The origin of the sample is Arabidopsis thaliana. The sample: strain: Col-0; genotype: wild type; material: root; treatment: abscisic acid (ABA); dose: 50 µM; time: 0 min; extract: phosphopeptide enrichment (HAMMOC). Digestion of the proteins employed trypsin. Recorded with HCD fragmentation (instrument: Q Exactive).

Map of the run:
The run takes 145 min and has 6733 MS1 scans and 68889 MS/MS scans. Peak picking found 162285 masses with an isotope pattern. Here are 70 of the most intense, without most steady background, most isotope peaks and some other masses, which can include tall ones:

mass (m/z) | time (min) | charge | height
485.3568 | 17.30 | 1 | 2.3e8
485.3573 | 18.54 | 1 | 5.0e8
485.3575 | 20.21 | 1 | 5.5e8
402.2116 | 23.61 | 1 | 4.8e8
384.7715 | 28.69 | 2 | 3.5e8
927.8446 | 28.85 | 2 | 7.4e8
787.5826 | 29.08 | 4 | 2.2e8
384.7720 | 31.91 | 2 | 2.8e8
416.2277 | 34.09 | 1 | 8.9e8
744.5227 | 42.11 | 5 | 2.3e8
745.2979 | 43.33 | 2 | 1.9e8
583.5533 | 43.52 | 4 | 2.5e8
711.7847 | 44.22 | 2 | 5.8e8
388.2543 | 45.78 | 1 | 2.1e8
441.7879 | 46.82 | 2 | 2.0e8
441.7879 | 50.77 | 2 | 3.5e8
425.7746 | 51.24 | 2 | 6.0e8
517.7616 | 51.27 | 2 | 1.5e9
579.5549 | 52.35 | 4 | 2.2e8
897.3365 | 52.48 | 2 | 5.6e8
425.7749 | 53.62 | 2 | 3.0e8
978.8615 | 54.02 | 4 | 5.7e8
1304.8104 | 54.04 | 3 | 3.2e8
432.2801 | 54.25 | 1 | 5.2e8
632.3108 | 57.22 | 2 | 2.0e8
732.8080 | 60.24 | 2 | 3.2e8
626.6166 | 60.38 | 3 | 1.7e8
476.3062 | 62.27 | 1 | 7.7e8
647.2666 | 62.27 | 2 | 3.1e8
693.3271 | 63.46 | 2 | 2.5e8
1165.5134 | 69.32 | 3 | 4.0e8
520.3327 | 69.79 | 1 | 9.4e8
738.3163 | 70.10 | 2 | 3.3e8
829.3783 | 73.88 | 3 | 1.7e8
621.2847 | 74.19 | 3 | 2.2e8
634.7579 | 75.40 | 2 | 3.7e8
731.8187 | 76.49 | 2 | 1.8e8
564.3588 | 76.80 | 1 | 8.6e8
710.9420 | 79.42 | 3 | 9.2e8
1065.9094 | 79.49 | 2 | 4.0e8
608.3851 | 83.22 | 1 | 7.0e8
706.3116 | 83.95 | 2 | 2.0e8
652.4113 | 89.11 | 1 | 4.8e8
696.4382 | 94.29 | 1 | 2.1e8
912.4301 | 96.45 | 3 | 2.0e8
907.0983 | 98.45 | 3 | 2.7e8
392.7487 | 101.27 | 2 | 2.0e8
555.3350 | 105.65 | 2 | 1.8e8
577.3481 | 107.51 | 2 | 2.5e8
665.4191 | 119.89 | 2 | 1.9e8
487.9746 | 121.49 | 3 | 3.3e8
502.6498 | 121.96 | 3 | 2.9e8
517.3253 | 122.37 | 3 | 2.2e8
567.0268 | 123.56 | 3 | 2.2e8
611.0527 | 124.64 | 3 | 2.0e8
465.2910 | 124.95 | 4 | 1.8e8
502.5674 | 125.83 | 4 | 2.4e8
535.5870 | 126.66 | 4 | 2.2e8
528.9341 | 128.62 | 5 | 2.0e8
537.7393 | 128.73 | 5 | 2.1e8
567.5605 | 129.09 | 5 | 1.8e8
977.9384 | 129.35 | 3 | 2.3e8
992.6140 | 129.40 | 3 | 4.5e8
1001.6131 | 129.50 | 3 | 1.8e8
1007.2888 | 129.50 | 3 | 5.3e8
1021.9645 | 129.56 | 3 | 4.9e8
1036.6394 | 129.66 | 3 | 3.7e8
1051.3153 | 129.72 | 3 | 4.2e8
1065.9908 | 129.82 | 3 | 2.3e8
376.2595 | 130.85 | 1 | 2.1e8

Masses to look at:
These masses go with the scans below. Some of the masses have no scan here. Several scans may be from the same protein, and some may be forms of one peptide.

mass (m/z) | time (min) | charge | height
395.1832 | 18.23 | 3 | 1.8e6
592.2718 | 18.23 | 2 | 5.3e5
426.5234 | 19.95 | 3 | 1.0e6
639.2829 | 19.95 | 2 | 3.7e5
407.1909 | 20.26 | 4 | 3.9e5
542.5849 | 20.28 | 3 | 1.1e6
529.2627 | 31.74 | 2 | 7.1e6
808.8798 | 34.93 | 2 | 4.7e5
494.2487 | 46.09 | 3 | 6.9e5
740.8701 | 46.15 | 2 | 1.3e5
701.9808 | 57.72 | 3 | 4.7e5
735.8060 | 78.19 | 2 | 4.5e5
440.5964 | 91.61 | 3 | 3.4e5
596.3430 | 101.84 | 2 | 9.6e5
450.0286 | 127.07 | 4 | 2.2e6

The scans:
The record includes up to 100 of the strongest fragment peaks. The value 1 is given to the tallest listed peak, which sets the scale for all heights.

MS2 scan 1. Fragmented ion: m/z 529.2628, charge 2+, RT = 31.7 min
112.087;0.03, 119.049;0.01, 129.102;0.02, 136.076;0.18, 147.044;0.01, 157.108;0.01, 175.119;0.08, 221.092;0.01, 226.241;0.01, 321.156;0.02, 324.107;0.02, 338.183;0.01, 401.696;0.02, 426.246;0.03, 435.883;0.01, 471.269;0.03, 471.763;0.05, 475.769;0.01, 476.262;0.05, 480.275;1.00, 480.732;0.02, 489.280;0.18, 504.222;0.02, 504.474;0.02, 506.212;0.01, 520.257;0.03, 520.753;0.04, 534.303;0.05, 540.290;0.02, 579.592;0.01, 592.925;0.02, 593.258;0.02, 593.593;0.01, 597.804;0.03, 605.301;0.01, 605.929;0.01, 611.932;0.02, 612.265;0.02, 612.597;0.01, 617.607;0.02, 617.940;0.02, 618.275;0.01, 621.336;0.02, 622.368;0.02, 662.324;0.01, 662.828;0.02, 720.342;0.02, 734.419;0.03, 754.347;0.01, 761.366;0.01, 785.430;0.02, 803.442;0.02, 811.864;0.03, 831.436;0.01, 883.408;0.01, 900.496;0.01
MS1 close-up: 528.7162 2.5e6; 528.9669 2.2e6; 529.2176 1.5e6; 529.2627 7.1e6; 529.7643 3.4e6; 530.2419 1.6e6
Annotated peaks: 175.12: y1, 338.18: y2, 534.30: y4, 621.34: y5, 734.42: y6, 324.11: b2, 720.34: b6, 883.41: b7, 157.11: y1-H2O, 321.16: y2-NH3, 803.44: y7-H3PO4, 426.25: b4-H3PO4, 506.21: b4-H2O, 622.37: b6-H3PO4, 785.43: b7-H3PO4, 480.28: p-H3PO4++, 520.26: p-H2O++, 520.75: p-NH3++, 112.09: Imm-R-NH3, 136.08: Imm-Y
Proposed sequence: RS[+79.9663]LSPVYR
Est. probability: 0.99
Protein: Serine/arginine-rich splicing factor RS31 (RS31, P92964)

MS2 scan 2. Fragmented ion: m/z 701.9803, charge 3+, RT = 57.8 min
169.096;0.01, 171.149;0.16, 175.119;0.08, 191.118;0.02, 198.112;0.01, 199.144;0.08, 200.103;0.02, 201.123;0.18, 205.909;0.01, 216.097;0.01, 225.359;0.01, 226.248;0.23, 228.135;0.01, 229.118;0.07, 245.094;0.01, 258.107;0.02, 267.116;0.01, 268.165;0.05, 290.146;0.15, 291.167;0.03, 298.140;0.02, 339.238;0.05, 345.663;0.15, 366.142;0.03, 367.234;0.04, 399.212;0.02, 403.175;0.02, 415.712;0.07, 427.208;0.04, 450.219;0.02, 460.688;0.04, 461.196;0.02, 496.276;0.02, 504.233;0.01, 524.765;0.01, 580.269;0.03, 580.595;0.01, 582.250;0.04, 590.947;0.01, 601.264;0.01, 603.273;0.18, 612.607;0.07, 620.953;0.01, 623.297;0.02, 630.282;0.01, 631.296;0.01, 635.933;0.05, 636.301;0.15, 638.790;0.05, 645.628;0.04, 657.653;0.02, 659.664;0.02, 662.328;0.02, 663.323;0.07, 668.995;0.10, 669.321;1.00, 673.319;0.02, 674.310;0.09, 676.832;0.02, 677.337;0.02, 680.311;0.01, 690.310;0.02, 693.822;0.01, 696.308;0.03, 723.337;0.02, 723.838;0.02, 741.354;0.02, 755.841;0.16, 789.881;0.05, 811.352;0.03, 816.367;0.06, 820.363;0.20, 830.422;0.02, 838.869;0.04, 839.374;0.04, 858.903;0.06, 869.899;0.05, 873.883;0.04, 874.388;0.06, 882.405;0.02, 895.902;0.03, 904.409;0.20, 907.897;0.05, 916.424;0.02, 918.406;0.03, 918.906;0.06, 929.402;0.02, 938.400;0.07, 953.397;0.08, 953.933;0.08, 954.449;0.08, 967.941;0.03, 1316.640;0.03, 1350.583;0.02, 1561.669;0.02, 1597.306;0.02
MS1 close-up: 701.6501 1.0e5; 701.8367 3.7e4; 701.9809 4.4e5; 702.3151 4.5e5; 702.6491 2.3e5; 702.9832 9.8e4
Annotated peaks: 175.12: y1, 290.15: y2, 690.31: y5, 345.66: y5++, 403.18: y6++, 460.69: y7++, 582.25: y9++, 638.79: y10++, 674.31: y11++, 755.84: y12++, 820.36: y13++, 869.90: y14++, 580.27: y14+++, 953.40: y15++, 635.93: y15+++, 199.14: b2, 366.14: b3, 907.90: b15++, 630.28: y10-NH3++, 811.35: y13-H2O++, 904.41: y15-H3PO4++, 953.93: y16-H3PO4++, 268.17: b3-H3PO4, 367.23: b4-H3PO4, 496.28: b5-H3PO4, 1316.64: b12-H3PO4, 723.34: b13-H3PO4++, 858.90: b15-H3PO4++, 916.42: b16-H3PO4++, 171.15: a2, 669.32: p-H3PO4+++, 696.31: p-NH3+++, 201.12: internal-VE-CO, 229.12: internal-VE, 723.84: b13-H3PO4++ iso1
Proposed sequence: VVS[+79.9663]VEYALKDDDERDDR
Est. probability: 0.99
Protein: Serine/arginine-rich splicing factor RS31 (RS31, P92964)

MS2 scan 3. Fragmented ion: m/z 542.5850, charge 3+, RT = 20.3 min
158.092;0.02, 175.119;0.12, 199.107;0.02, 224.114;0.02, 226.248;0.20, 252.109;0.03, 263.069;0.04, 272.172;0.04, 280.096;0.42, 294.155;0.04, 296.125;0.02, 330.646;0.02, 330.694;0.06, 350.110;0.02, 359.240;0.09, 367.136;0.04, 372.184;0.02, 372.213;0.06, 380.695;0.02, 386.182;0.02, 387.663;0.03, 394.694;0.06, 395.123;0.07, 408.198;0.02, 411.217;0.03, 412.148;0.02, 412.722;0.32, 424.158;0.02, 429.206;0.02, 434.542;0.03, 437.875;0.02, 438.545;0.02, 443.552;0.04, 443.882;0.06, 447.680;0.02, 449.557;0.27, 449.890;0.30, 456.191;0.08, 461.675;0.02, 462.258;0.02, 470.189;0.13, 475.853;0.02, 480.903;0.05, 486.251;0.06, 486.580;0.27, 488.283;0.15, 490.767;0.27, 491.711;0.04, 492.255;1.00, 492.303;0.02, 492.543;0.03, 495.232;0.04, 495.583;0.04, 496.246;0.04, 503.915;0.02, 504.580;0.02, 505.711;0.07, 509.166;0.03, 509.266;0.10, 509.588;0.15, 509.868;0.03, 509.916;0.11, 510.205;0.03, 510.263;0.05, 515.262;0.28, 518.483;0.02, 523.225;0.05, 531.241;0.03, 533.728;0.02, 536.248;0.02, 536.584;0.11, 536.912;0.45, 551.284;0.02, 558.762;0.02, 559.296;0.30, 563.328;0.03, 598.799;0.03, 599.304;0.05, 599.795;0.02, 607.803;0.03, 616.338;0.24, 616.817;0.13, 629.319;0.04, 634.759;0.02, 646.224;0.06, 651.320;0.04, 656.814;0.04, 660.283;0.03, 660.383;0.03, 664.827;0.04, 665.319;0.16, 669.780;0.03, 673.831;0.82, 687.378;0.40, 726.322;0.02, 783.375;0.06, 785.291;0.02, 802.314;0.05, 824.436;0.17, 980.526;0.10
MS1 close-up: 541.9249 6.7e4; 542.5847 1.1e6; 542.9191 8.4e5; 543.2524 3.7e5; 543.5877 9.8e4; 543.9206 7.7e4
Annotated peaks: 175.12: y1, 359.24: y3, 488.28: y4, 616.34: y5, 687.38: y6, 824.44: y7, 412.72: y7++, 462.26: y8++, 980.53: y9, 490.77: y9++, 559.30: y10++, 411.22: y11+++, 673.83: y12++, 449.56: y12+++, 492.26: y13+++, 280.10: b2, 395.12: b3, 509.17: b4, 646.22: b5, 802.31: b7, 470.19: b8++, 505.71: b9++, 669.78: b12++, 726.32: b13++, 158.09: y1-NH3, 607.80: y11-NH3++, 664.83: y12-H2O++, 665.32: y12-NH3++, 263.07: b2-NH3, 785.29: b7-NH3, 461.68: b8-NH3++, 536.58: p-H2O+++, 536.91: p-NH3+++, 224.11: internal-NH-CO, 252.11: internal-NH, 294.16: internal-HGV, 367.14: internal-DNH, 408.20: internal-NHGV, 424.16: internal-DNHG, 495.23: internal-KDNH, 449.89: y12+++ iso1
Proposed sequence: C[+47.9847]KDNHGVHAQEALR
Est. probability: 0.80
Protein: Large ribosomal subunit protein uL16x (RPL10C, Q93W22), if the peptide is right

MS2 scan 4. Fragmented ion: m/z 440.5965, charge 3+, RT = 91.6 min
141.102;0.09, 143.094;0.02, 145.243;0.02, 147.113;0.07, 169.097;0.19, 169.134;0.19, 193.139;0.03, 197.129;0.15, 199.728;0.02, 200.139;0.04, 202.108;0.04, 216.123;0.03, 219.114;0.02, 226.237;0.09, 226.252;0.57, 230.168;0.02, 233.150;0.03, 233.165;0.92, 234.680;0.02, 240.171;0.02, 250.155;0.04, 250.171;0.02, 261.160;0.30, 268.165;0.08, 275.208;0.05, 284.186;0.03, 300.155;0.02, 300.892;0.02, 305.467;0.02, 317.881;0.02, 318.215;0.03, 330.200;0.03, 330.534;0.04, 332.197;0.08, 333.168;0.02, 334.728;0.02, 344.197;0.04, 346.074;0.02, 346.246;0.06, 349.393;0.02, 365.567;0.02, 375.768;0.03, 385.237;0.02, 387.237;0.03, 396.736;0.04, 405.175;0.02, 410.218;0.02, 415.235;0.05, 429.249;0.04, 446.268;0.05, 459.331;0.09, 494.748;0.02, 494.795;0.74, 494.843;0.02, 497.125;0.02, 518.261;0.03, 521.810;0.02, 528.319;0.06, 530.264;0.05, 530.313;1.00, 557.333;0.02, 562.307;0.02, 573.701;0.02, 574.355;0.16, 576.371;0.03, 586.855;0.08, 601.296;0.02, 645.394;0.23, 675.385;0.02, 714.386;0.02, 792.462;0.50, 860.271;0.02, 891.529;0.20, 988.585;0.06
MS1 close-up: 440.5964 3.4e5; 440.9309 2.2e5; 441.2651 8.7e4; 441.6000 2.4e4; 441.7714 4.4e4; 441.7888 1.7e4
Annotated peaks: 147.11: y1, 275.21: y2, 346.25: y3, 459.33: y4, 230.17: y4++, 574.36: y5, 645.39: y6, 792.46: y7, 396.74: y7++, 891.53: y8, 446.27: y8++, 988.59: y9, 494.80: y9++, 330.20: y9+++, 530.31: y10++, 586.86: y11++, 261.16: b2, 332.20: b3, 429.25: b4, 528.32: b5, 675.39: b6, 557.33: y5-NH3, 233.17: a2, 141.10: internal-AP-CO, 169.10: internal-AP, 169.13: internal-PV-CO, 197.13: internal-PV, 200.14: internal-AK, 219.11: internal-FA, 268.17: internal-APV, 300.16: internal-ADL, 344.20: internal-PVF, 415.24: internal-APVF, 530.26: internal-PVFAD
Proposed sequence: FIAPVFADLAKK
Est. probability: 0.99
Protein: Thioredoxin H3 (TRX3, Q42403)

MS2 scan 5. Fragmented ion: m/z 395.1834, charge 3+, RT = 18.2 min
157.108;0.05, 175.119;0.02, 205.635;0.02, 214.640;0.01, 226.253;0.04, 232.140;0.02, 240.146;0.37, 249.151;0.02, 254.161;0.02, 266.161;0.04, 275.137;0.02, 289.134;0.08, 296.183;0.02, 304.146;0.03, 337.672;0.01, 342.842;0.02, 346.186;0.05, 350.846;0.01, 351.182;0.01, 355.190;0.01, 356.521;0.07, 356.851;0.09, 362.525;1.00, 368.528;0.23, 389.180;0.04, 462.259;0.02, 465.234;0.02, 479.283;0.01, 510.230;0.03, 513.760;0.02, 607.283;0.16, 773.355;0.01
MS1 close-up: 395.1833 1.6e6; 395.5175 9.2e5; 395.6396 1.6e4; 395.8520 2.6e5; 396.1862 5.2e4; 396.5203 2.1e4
Annotated peaks: 175.12: y1, 232.14: y2, 510.23: y4, 607.28: y5, 304.15: y5++, 157.11: b2++, 205.64: b3++, 289.13: b4++, 773.36: y7-H3PO4, 465.23: y8-H3PO4++, 296.18: b2-NH3, 479.28: b4-H3PO4, 240.15: b4-H3PO4++, 346.19: b6-H3PO4++, 362.53: p-H3PO4+++, 389.18: p-H2O+++, 254.16: internal-RP
Proposed sequence: RRPS[+79.9663]PDYGR
Est. probability: 0.99
Protein: Serine/arginine-rich splicing factor RS31 (RS31, P92964)

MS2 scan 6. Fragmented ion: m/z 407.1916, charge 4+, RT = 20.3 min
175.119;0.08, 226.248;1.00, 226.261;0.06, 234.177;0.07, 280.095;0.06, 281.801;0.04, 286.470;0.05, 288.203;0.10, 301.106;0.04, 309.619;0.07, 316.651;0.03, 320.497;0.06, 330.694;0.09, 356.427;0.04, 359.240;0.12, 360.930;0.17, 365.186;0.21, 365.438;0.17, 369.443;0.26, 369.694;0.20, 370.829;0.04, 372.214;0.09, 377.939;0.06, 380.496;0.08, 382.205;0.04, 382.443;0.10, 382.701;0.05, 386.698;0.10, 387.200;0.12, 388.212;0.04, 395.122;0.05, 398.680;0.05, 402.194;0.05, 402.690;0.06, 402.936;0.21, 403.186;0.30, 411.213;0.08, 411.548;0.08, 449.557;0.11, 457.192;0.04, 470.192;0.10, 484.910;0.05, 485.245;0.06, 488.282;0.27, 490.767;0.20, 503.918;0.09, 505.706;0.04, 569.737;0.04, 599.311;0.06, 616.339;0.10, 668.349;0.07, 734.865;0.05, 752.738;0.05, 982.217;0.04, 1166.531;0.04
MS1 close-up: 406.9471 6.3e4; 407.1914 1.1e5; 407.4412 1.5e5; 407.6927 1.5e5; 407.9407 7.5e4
Annotated peaks: 175.12: y1, 288.20: y2, 359.24: y3, 488.28: y4, 616.34: y5, 490.77: y9++, 411.21: y11+++, 449.56: y12+++, 369.44: y13++++, 280.10: b2, 395.12: b3, 470.19: b8++, 505.71: b9++, 569.74: b10++, 599.31: y5-NH3, 402.69: p-H2O++++, 402.94: p-NH3++++, 369.69: y13++++ iso1, 403.19: p-NH3++++ iso1, 411.55: y11+++ iso1
Proposed sequence: C[+47.9847]KDNHGVHAQEALR
Est. probability: 0.85
Protein: Large ribosomal subunit protein uL16x (RPL10C, Q93W22)

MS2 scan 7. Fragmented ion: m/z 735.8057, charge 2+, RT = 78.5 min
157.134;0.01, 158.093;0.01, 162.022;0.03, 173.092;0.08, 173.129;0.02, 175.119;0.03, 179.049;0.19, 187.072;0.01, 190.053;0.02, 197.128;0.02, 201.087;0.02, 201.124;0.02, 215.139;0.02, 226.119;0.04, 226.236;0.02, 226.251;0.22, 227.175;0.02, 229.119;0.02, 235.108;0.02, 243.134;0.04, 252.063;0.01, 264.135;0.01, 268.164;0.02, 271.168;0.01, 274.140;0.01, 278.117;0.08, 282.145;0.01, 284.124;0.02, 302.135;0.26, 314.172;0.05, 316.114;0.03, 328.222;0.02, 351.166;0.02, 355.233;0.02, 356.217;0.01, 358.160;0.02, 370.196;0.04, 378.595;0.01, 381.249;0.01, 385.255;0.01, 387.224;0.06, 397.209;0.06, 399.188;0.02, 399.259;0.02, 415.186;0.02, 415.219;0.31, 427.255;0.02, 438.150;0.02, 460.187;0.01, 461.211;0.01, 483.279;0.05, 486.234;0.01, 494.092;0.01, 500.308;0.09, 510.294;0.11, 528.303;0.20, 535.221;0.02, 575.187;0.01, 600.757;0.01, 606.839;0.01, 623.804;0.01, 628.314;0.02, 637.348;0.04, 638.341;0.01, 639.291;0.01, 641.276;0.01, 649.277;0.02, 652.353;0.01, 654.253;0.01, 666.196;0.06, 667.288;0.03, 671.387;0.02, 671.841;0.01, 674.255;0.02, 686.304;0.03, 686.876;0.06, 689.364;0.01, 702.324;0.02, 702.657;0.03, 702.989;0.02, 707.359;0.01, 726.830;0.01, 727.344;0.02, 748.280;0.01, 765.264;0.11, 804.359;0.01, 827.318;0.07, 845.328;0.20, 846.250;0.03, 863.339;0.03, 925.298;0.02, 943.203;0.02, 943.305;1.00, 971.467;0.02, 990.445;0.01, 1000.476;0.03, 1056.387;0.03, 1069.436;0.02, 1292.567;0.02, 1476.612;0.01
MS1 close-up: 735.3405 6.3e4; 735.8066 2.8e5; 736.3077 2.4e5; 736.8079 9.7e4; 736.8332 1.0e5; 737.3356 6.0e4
Annotated peaks: 179.05: y1, 278.12: y2, 438.15: y3, 846.25: y7, 943.31: y8, 1056.39: y9, 173.09: b2, 302.14: b3, 415.22: b4, 528.30: b5, 1292.57: b12, 748.28: y7-H3PO4, 845.33: y8-H3PO4, 925.30: y8-H2O, 284.12: b3-H2O, 397.21: b4-H2O, 510.29: b5-H2O, 274.14: a3, 387.22: a4, 500.31: a5, 201.09: internal-AE, 215.14: internal-EL-CO, 227.18: internal-LL, 243.13: internal-EL, 264.14: internal-PPS-H2O, 282.15: internal-PPS, 314.17: internal-AEL, 356.22: internal-ELL, 427.26: internal-AELL, 666.20: internal-PPSS[+79.9663]GC[+57.0215]
Proposed sequence: TAELLPPSS[+79.9663]GC[+57.0215]VC[+57.0215]
Est. probability: 0.55
Alternative assignments: TAELLPPS[+79.9663]SGC[+57.0215]VC[+57.0215] (0.45)
Too few site-determining ions to place the modification firmly.
Protein: Copper transporter 2 (COPT2, Q9STG2)

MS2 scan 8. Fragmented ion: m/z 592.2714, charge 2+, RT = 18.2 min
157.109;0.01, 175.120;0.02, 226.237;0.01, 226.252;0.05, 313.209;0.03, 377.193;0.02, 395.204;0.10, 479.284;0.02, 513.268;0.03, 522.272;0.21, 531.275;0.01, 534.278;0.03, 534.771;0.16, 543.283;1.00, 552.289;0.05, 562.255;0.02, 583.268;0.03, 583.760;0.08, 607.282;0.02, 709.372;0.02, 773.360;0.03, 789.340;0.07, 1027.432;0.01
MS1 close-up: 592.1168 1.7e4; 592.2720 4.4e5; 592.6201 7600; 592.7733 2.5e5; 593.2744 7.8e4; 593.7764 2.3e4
Annotated peaks: 175.12: y1, 395.20: y3, 607.28: y5, 1027.43: y8, 313.21: b2, 789.34: b6, 157.11: y1-H2O, 377.19: y3-H2O, 773.36: y7-H3PO4, 479.28: b4-H3PO4, 543.28: p-H3PO4++, 583.27: p-H2O++, 583.76: p-NH3++
Proposed sequence: RRPS[+79.9663]PDYGR
Est. probability: 0.99
Protein: Serine/arginine-rich splicing factor RS31 (RS31, P92964)

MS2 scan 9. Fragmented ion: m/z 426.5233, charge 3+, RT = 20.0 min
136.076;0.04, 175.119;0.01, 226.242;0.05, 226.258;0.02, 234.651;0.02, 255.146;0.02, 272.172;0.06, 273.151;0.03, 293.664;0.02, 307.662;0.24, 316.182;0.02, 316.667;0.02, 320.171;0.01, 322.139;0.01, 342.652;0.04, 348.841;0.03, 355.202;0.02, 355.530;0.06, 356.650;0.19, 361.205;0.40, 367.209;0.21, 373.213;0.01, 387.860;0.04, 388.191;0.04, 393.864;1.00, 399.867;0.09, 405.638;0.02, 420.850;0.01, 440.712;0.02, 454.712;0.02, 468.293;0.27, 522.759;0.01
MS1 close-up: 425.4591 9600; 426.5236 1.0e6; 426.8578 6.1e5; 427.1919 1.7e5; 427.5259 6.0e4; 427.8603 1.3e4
Annotated peaks: 175.12: y1, 272.17: y2, 468.29: y4, 234.65: y4++, 320.17: b2, 322.14: b4++, 405.64: b5++, 255.15: y2-NH3, 273.15: b4-H3PO4++, 356.65: b5-H3PO4++, 454.71: b7-H3PO4++, 393.86: p-H3PO4+++, 420.85: p-NH3+++, 136.08: Imm-Y
Proposed sequence: YRS[+79.9663]RS[+79.9663]PVPR
Est. probability: 0.98
Protein: Serine/arginine-rich splicing factor RS31 (RS31, P92964)

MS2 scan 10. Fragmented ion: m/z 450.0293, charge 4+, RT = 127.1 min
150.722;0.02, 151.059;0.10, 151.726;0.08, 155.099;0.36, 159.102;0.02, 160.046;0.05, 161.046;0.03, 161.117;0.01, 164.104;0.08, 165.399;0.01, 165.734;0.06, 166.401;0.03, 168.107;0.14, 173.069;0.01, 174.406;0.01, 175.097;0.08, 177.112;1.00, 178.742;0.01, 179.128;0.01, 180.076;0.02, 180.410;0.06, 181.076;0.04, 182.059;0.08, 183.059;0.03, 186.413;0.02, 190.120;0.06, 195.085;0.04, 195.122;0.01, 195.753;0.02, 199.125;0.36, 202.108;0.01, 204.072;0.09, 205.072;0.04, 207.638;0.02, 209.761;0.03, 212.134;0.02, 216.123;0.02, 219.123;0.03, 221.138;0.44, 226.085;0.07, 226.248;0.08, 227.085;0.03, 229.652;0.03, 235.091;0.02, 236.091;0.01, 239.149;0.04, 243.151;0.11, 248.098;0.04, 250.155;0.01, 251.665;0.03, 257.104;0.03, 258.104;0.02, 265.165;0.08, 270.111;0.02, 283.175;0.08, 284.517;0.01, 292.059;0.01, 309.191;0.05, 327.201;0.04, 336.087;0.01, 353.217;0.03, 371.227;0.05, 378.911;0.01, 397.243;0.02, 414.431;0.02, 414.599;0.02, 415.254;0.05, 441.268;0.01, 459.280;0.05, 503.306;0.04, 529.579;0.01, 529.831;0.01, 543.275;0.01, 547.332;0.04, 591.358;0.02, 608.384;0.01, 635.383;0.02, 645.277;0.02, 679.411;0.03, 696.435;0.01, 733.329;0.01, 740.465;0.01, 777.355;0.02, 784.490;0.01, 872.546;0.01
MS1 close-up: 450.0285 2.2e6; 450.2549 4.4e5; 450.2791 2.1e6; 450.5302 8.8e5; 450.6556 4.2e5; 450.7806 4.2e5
Annotated peaks: no assignments
Proposed sequence: no confident match

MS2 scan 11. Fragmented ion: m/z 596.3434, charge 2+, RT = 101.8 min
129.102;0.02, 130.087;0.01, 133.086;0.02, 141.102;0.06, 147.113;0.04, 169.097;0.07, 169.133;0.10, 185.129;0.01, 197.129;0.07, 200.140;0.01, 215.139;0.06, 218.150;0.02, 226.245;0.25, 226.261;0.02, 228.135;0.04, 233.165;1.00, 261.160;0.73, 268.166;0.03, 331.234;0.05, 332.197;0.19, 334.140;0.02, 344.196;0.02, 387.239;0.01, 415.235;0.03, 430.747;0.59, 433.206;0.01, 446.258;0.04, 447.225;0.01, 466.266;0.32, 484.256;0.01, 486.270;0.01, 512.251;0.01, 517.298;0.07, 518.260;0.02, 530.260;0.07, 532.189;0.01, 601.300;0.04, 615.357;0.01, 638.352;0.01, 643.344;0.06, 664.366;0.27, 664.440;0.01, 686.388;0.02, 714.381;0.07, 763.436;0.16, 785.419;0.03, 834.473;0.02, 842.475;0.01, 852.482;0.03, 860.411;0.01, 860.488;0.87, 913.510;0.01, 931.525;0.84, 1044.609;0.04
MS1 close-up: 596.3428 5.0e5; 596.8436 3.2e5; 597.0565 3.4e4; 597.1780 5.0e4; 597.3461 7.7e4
Compared with scan 4, this peptide measures about 128.10 Da lighter. Shared peaks include scan 4's b2, b3 and y1. Shifted by that mass: scan 4's y3 to 218.15 (y2 here), y4 to 331.23 (y3 here), y5 to 446.26 (y4 here), y6 to 517.30 (y5 here), y7 to 664.37 (y6 here).
Annotated peaks: 147.11: y1, 218.15: y2, 331.23: y3, 446.26: y4, 517.30: y5, 664.37: y6, 763.44: y7, 860.49: y8, 430.75: y8++, 931.53: y9, 466.27: y9++, 1044.61: y10, 261.16: b2, 332.20: b3, 129.10: y1-H2O, 130.09: y1-NH3, 200.14: y2-H2O, 842.48: y8-H2O, 913.51: y9-H2O, 233.17: a2, 141.10: internal-AP-CO, 169.10: internal-AP, 169.13: internal-PV-CO, 185.13: internal-IA, 197.13: internal-PV, 268.17: internal-APV, 334.14: internal-FAD, 344.20: internal-PVF, 415.24: internal-APVF, 433.21: internal-VFAD, 447.23: internal-FADL, 530.26: internal-PVFAD, 643.34: internal-PVFADL
Proposed sequence: FIAPVFADLAK
Est. probability: 0.99
Protein: Thioredoxin H3 (TRX3, Q42403)

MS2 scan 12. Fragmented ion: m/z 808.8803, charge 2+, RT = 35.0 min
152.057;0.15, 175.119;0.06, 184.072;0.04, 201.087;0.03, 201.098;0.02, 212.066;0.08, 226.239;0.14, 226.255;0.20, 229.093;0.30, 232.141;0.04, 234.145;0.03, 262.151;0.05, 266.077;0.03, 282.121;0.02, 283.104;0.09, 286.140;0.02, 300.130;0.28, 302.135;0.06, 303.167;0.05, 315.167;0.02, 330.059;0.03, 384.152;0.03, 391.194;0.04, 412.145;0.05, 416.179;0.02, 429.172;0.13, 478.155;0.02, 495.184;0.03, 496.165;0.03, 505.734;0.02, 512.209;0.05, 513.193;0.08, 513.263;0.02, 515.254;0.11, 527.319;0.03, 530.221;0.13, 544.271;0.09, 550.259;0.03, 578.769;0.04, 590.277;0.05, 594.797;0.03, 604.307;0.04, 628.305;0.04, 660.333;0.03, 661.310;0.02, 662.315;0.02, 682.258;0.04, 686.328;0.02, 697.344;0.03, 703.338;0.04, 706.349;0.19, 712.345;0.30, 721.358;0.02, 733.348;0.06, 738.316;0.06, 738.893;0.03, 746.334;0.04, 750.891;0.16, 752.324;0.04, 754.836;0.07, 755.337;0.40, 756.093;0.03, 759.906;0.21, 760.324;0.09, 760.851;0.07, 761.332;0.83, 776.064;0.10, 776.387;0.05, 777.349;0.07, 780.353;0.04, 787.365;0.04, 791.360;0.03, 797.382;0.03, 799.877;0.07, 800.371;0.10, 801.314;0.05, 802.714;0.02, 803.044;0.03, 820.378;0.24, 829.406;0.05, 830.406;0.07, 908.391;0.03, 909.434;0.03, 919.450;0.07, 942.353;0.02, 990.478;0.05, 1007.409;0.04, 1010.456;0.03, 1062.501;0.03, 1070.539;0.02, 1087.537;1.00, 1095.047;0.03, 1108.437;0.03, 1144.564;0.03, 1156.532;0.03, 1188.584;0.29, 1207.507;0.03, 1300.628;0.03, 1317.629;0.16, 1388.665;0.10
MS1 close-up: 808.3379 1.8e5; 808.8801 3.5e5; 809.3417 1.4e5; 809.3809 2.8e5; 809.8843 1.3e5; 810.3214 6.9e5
Annotated peaks: 175.12: y1, 262.15: y2, 391.19: y3, 604.31: y5, 733.35: y6, 820.38: y7, 919.45: y8, 990.48: y9, 1087.54: y10, 544.27: y10++, 1188.58: y11, 594.80: y11++, 1317.63: y12, 1388.67: y13, 229.09: b2, 300.13: b3, 429.17: b4, 530.22: b5, 797.38: b8, 686.33: y13-NH3++, 212.07: b2-NH3, 282.12: b3-H2O, 283.10: b3-NH3, 412.15: b4-NH3, 512.21: b5-H2O, 513.19: b5-NH3, 780.35: b8-NH3, 201.10: a2, 799.88: p-H2O++, 800.37: p-NH3++, 201.09: internal-AE, 302.14: internal-AET, 416.18: internal-NAET
Proposed sequence: NNAETPAVSENVESR
Est. probability: 0.99
Protein: Probable pre-mRNA-splicing factor ATP-dependent RNA helicase DEAH4 (At1g27900, Q93Y16)

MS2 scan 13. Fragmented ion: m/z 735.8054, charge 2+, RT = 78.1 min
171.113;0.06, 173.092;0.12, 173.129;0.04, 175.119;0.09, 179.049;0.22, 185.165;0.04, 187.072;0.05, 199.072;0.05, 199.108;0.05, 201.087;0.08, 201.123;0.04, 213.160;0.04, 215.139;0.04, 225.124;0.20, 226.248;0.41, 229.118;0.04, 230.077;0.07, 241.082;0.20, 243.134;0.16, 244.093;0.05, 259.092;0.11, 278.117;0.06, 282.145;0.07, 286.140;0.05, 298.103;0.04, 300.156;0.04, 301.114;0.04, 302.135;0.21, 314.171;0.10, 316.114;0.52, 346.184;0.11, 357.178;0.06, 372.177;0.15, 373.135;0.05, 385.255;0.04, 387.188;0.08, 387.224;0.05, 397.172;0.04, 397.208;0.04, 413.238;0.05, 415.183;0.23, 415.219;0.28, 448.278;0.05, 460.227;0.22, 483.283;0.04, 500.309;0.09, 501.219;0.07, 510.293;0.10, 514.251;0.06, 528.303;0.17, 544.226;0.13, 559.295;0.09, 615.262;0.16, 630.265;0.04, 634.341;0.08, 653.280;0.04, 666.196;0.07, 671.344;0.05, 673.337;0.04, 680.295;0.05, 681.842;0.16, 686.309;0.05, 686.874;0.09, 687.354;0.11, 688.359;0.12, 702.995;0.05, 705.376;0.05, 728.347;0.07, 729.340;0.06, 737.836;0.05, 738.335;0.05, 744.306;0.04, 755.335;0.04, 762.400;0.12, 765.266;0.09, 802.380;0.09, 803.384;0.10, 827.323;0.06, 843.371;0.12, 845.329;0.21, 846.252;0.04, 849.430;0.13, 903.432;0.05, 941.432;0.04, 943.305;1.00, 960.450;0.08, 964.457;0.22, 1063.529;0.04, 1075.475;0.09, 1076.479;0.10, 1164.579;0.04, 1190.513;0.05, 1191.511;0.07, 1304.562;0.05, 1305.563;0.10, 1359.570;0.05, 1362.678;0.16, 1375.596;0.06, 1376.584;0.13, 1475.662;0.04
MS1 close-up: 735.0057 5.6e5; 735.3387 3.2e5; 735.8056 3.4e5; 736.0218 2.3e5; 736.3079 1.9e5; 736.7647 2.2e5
Annotated peaks: 179.05: y1, 278.12: y2, 846.25: y7, 943.31: y8, 173.09: b2, 302.14: b3, 415.22: b4, 528.30: b5, 845.33: y8-H3PO4, 397.21: b4-H2O, 510.29: b5-H2O, 387.22: a4, 500.31: a5, 282.15: internal-PPS, 314.17: internal-AEL, 666.20: internal-PPSS[+79.9663]GC[+57.0215]
Proposed sequence: TAELLPPSS[+79.9663]GC[+57.0215]VC[+57.0215]
Est. probability: 0.55
Alternative assignments: TAELLPPS[+79.9663]SGC[+57.0215]VC[+57.0215] (0.40)
Too few site-determining ions to place the modification firmly.
Protein: Copper transporter 2 (COPT2, Q9STG2)

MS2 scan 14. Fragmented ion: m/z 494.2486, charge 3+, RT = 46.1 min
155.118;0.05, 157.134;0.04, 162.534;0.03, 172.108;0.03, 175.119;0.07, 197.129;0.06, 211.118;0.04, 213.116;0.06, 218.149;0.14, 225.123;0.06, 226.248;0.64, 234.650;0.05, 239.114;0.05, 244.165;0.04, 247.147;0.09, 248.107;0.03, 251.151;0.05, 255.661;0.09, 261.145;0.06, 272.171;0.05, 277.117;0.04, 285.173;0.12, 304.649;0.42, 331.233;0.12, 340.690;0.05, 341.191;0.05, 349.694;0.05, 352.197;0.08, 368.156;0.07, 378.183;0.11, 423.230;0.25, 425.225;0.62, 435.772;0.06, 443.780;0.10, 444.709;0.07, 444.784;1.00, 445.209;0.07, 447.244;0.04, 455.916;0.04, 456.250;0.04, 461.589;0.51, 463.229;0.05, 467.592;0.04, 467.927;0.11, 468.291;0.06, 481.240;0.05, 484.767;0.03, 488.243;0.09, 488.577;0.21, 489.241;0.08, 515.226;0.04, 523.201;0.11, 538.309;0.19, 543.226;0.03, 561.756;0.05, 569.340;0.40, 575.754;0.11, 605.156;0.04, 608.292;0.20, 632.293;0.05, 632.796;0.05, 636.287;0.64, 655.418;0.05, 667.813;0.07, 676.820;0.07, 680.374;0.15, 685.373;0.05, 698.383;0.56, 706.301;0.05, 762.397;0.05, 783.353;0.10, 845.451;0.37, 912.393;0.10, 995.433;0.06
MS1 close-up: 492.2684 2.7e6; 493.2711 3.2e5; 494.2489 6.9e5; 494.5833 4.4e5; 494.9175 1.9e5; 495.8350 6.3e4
Annotated peaks: 218.15: y2, 331.23: y3, 468.29: y4, 234.65: y4++, 569.34: y5, 285.17: y5++, 698.38: y6, 349.69: y6++, 845.45: y7, 423.23: y7++, 523.20: b4, 636.29: b5, 783.35: b6, 912.39: b7, 575.75: b9++, 632.29: b10++, 667.81: b11++, 680.37: y6-H2O, 340.69: y6-H2O++, 211.12: b2-NH3, 425.23: b4-H3PO4, 213.12: b4-H3PO4++, 538.31: b5-H3PO4, 685.37: b6-H3PO4, 995.43: b8-H2O, 608.29: a5, 461.59: p-H3PO4+++, 488.24: p-H2O+++, 488.58: p-NH3+++, 239.11: internal-TH, 251.15: internal-HL, 277.12: internal-FE, 352.20: internal-THL, 368.16: internal-ETH, 481.24: internal-ETHL, 515.23: internal-FETH, 632.80: b10++ iso1
Proposed sequence: ARS[+79.9663]QLFETHLAK
Est. probability: 0.99
Protein: Vacuolar protein sorting-associated protein 51 homolog (VPS51, Q0WQ75)

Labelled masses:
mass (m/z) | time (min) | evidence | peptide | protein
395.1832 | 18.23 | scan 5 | RRPS[+79.9663]PDYGR | RS31
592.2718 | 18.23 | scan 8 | RRPS[+79.9663]PDYGR | RS31
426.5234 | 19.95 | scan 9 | YRS[+79.9663]RS[+79.9663]PVPR | RS31
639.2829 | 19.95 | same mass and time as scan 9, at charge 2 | YRS[+79.9663]RS[+79.9663]PVPR | RS31
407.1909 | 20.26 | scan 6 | C[+47.9847]KDNHGVHAQEALR | RPL10C
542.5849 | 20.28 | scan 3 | C[+47.9847]KDNHGVHAQEALR (uncertain) | RPL10C, if the peptide is right
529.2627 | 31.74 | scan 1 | RS[+79.9663]LSPVYR | RS31
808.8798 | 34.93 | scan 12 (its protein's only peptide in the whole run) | NNAETPAVSENVESR | At1g27900 (rests on one peptide)
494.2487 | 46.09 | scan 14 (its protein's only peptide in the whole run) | ARS[+79.9663]QLFETHLAK | VPS51 (rests on one peptide)
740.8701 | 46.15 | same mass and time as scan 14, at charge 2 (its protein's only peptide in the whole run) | ARS[+79.9663]QLFETHLAK | VPS51 (rests on one peptide)
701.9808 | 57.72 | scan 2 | VVS[+79.9663]VEYALKDDDERDDR | RS31
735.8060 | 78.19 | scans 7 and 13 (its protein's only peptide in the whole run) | TAELLPPSS[+79.9663]GC[+57.0215]VC[+57.0215] (site uncertain) | COPT2 (rests on one peptide)
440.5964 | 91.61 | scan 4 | FIAPVFADLAKK | TRX3
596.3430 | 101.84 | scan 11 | FIAPVFADLAK | TRX3
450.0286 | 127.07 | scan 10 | not assigned | -

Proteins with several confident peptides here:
- Scans 1, 2, 5, 8 and 9: 4 peptides of Serine/arginine-rich splicing factor RS31 (RS31, P92964). These scans cover residues 156-172, 180-196 and 253-261 of its 264 residues.
- Scans 4 and 11: 2 peptides of Thioredoxin H3 (TRX3, Q42403). These scans cover residues 44-55 of its 118 residues.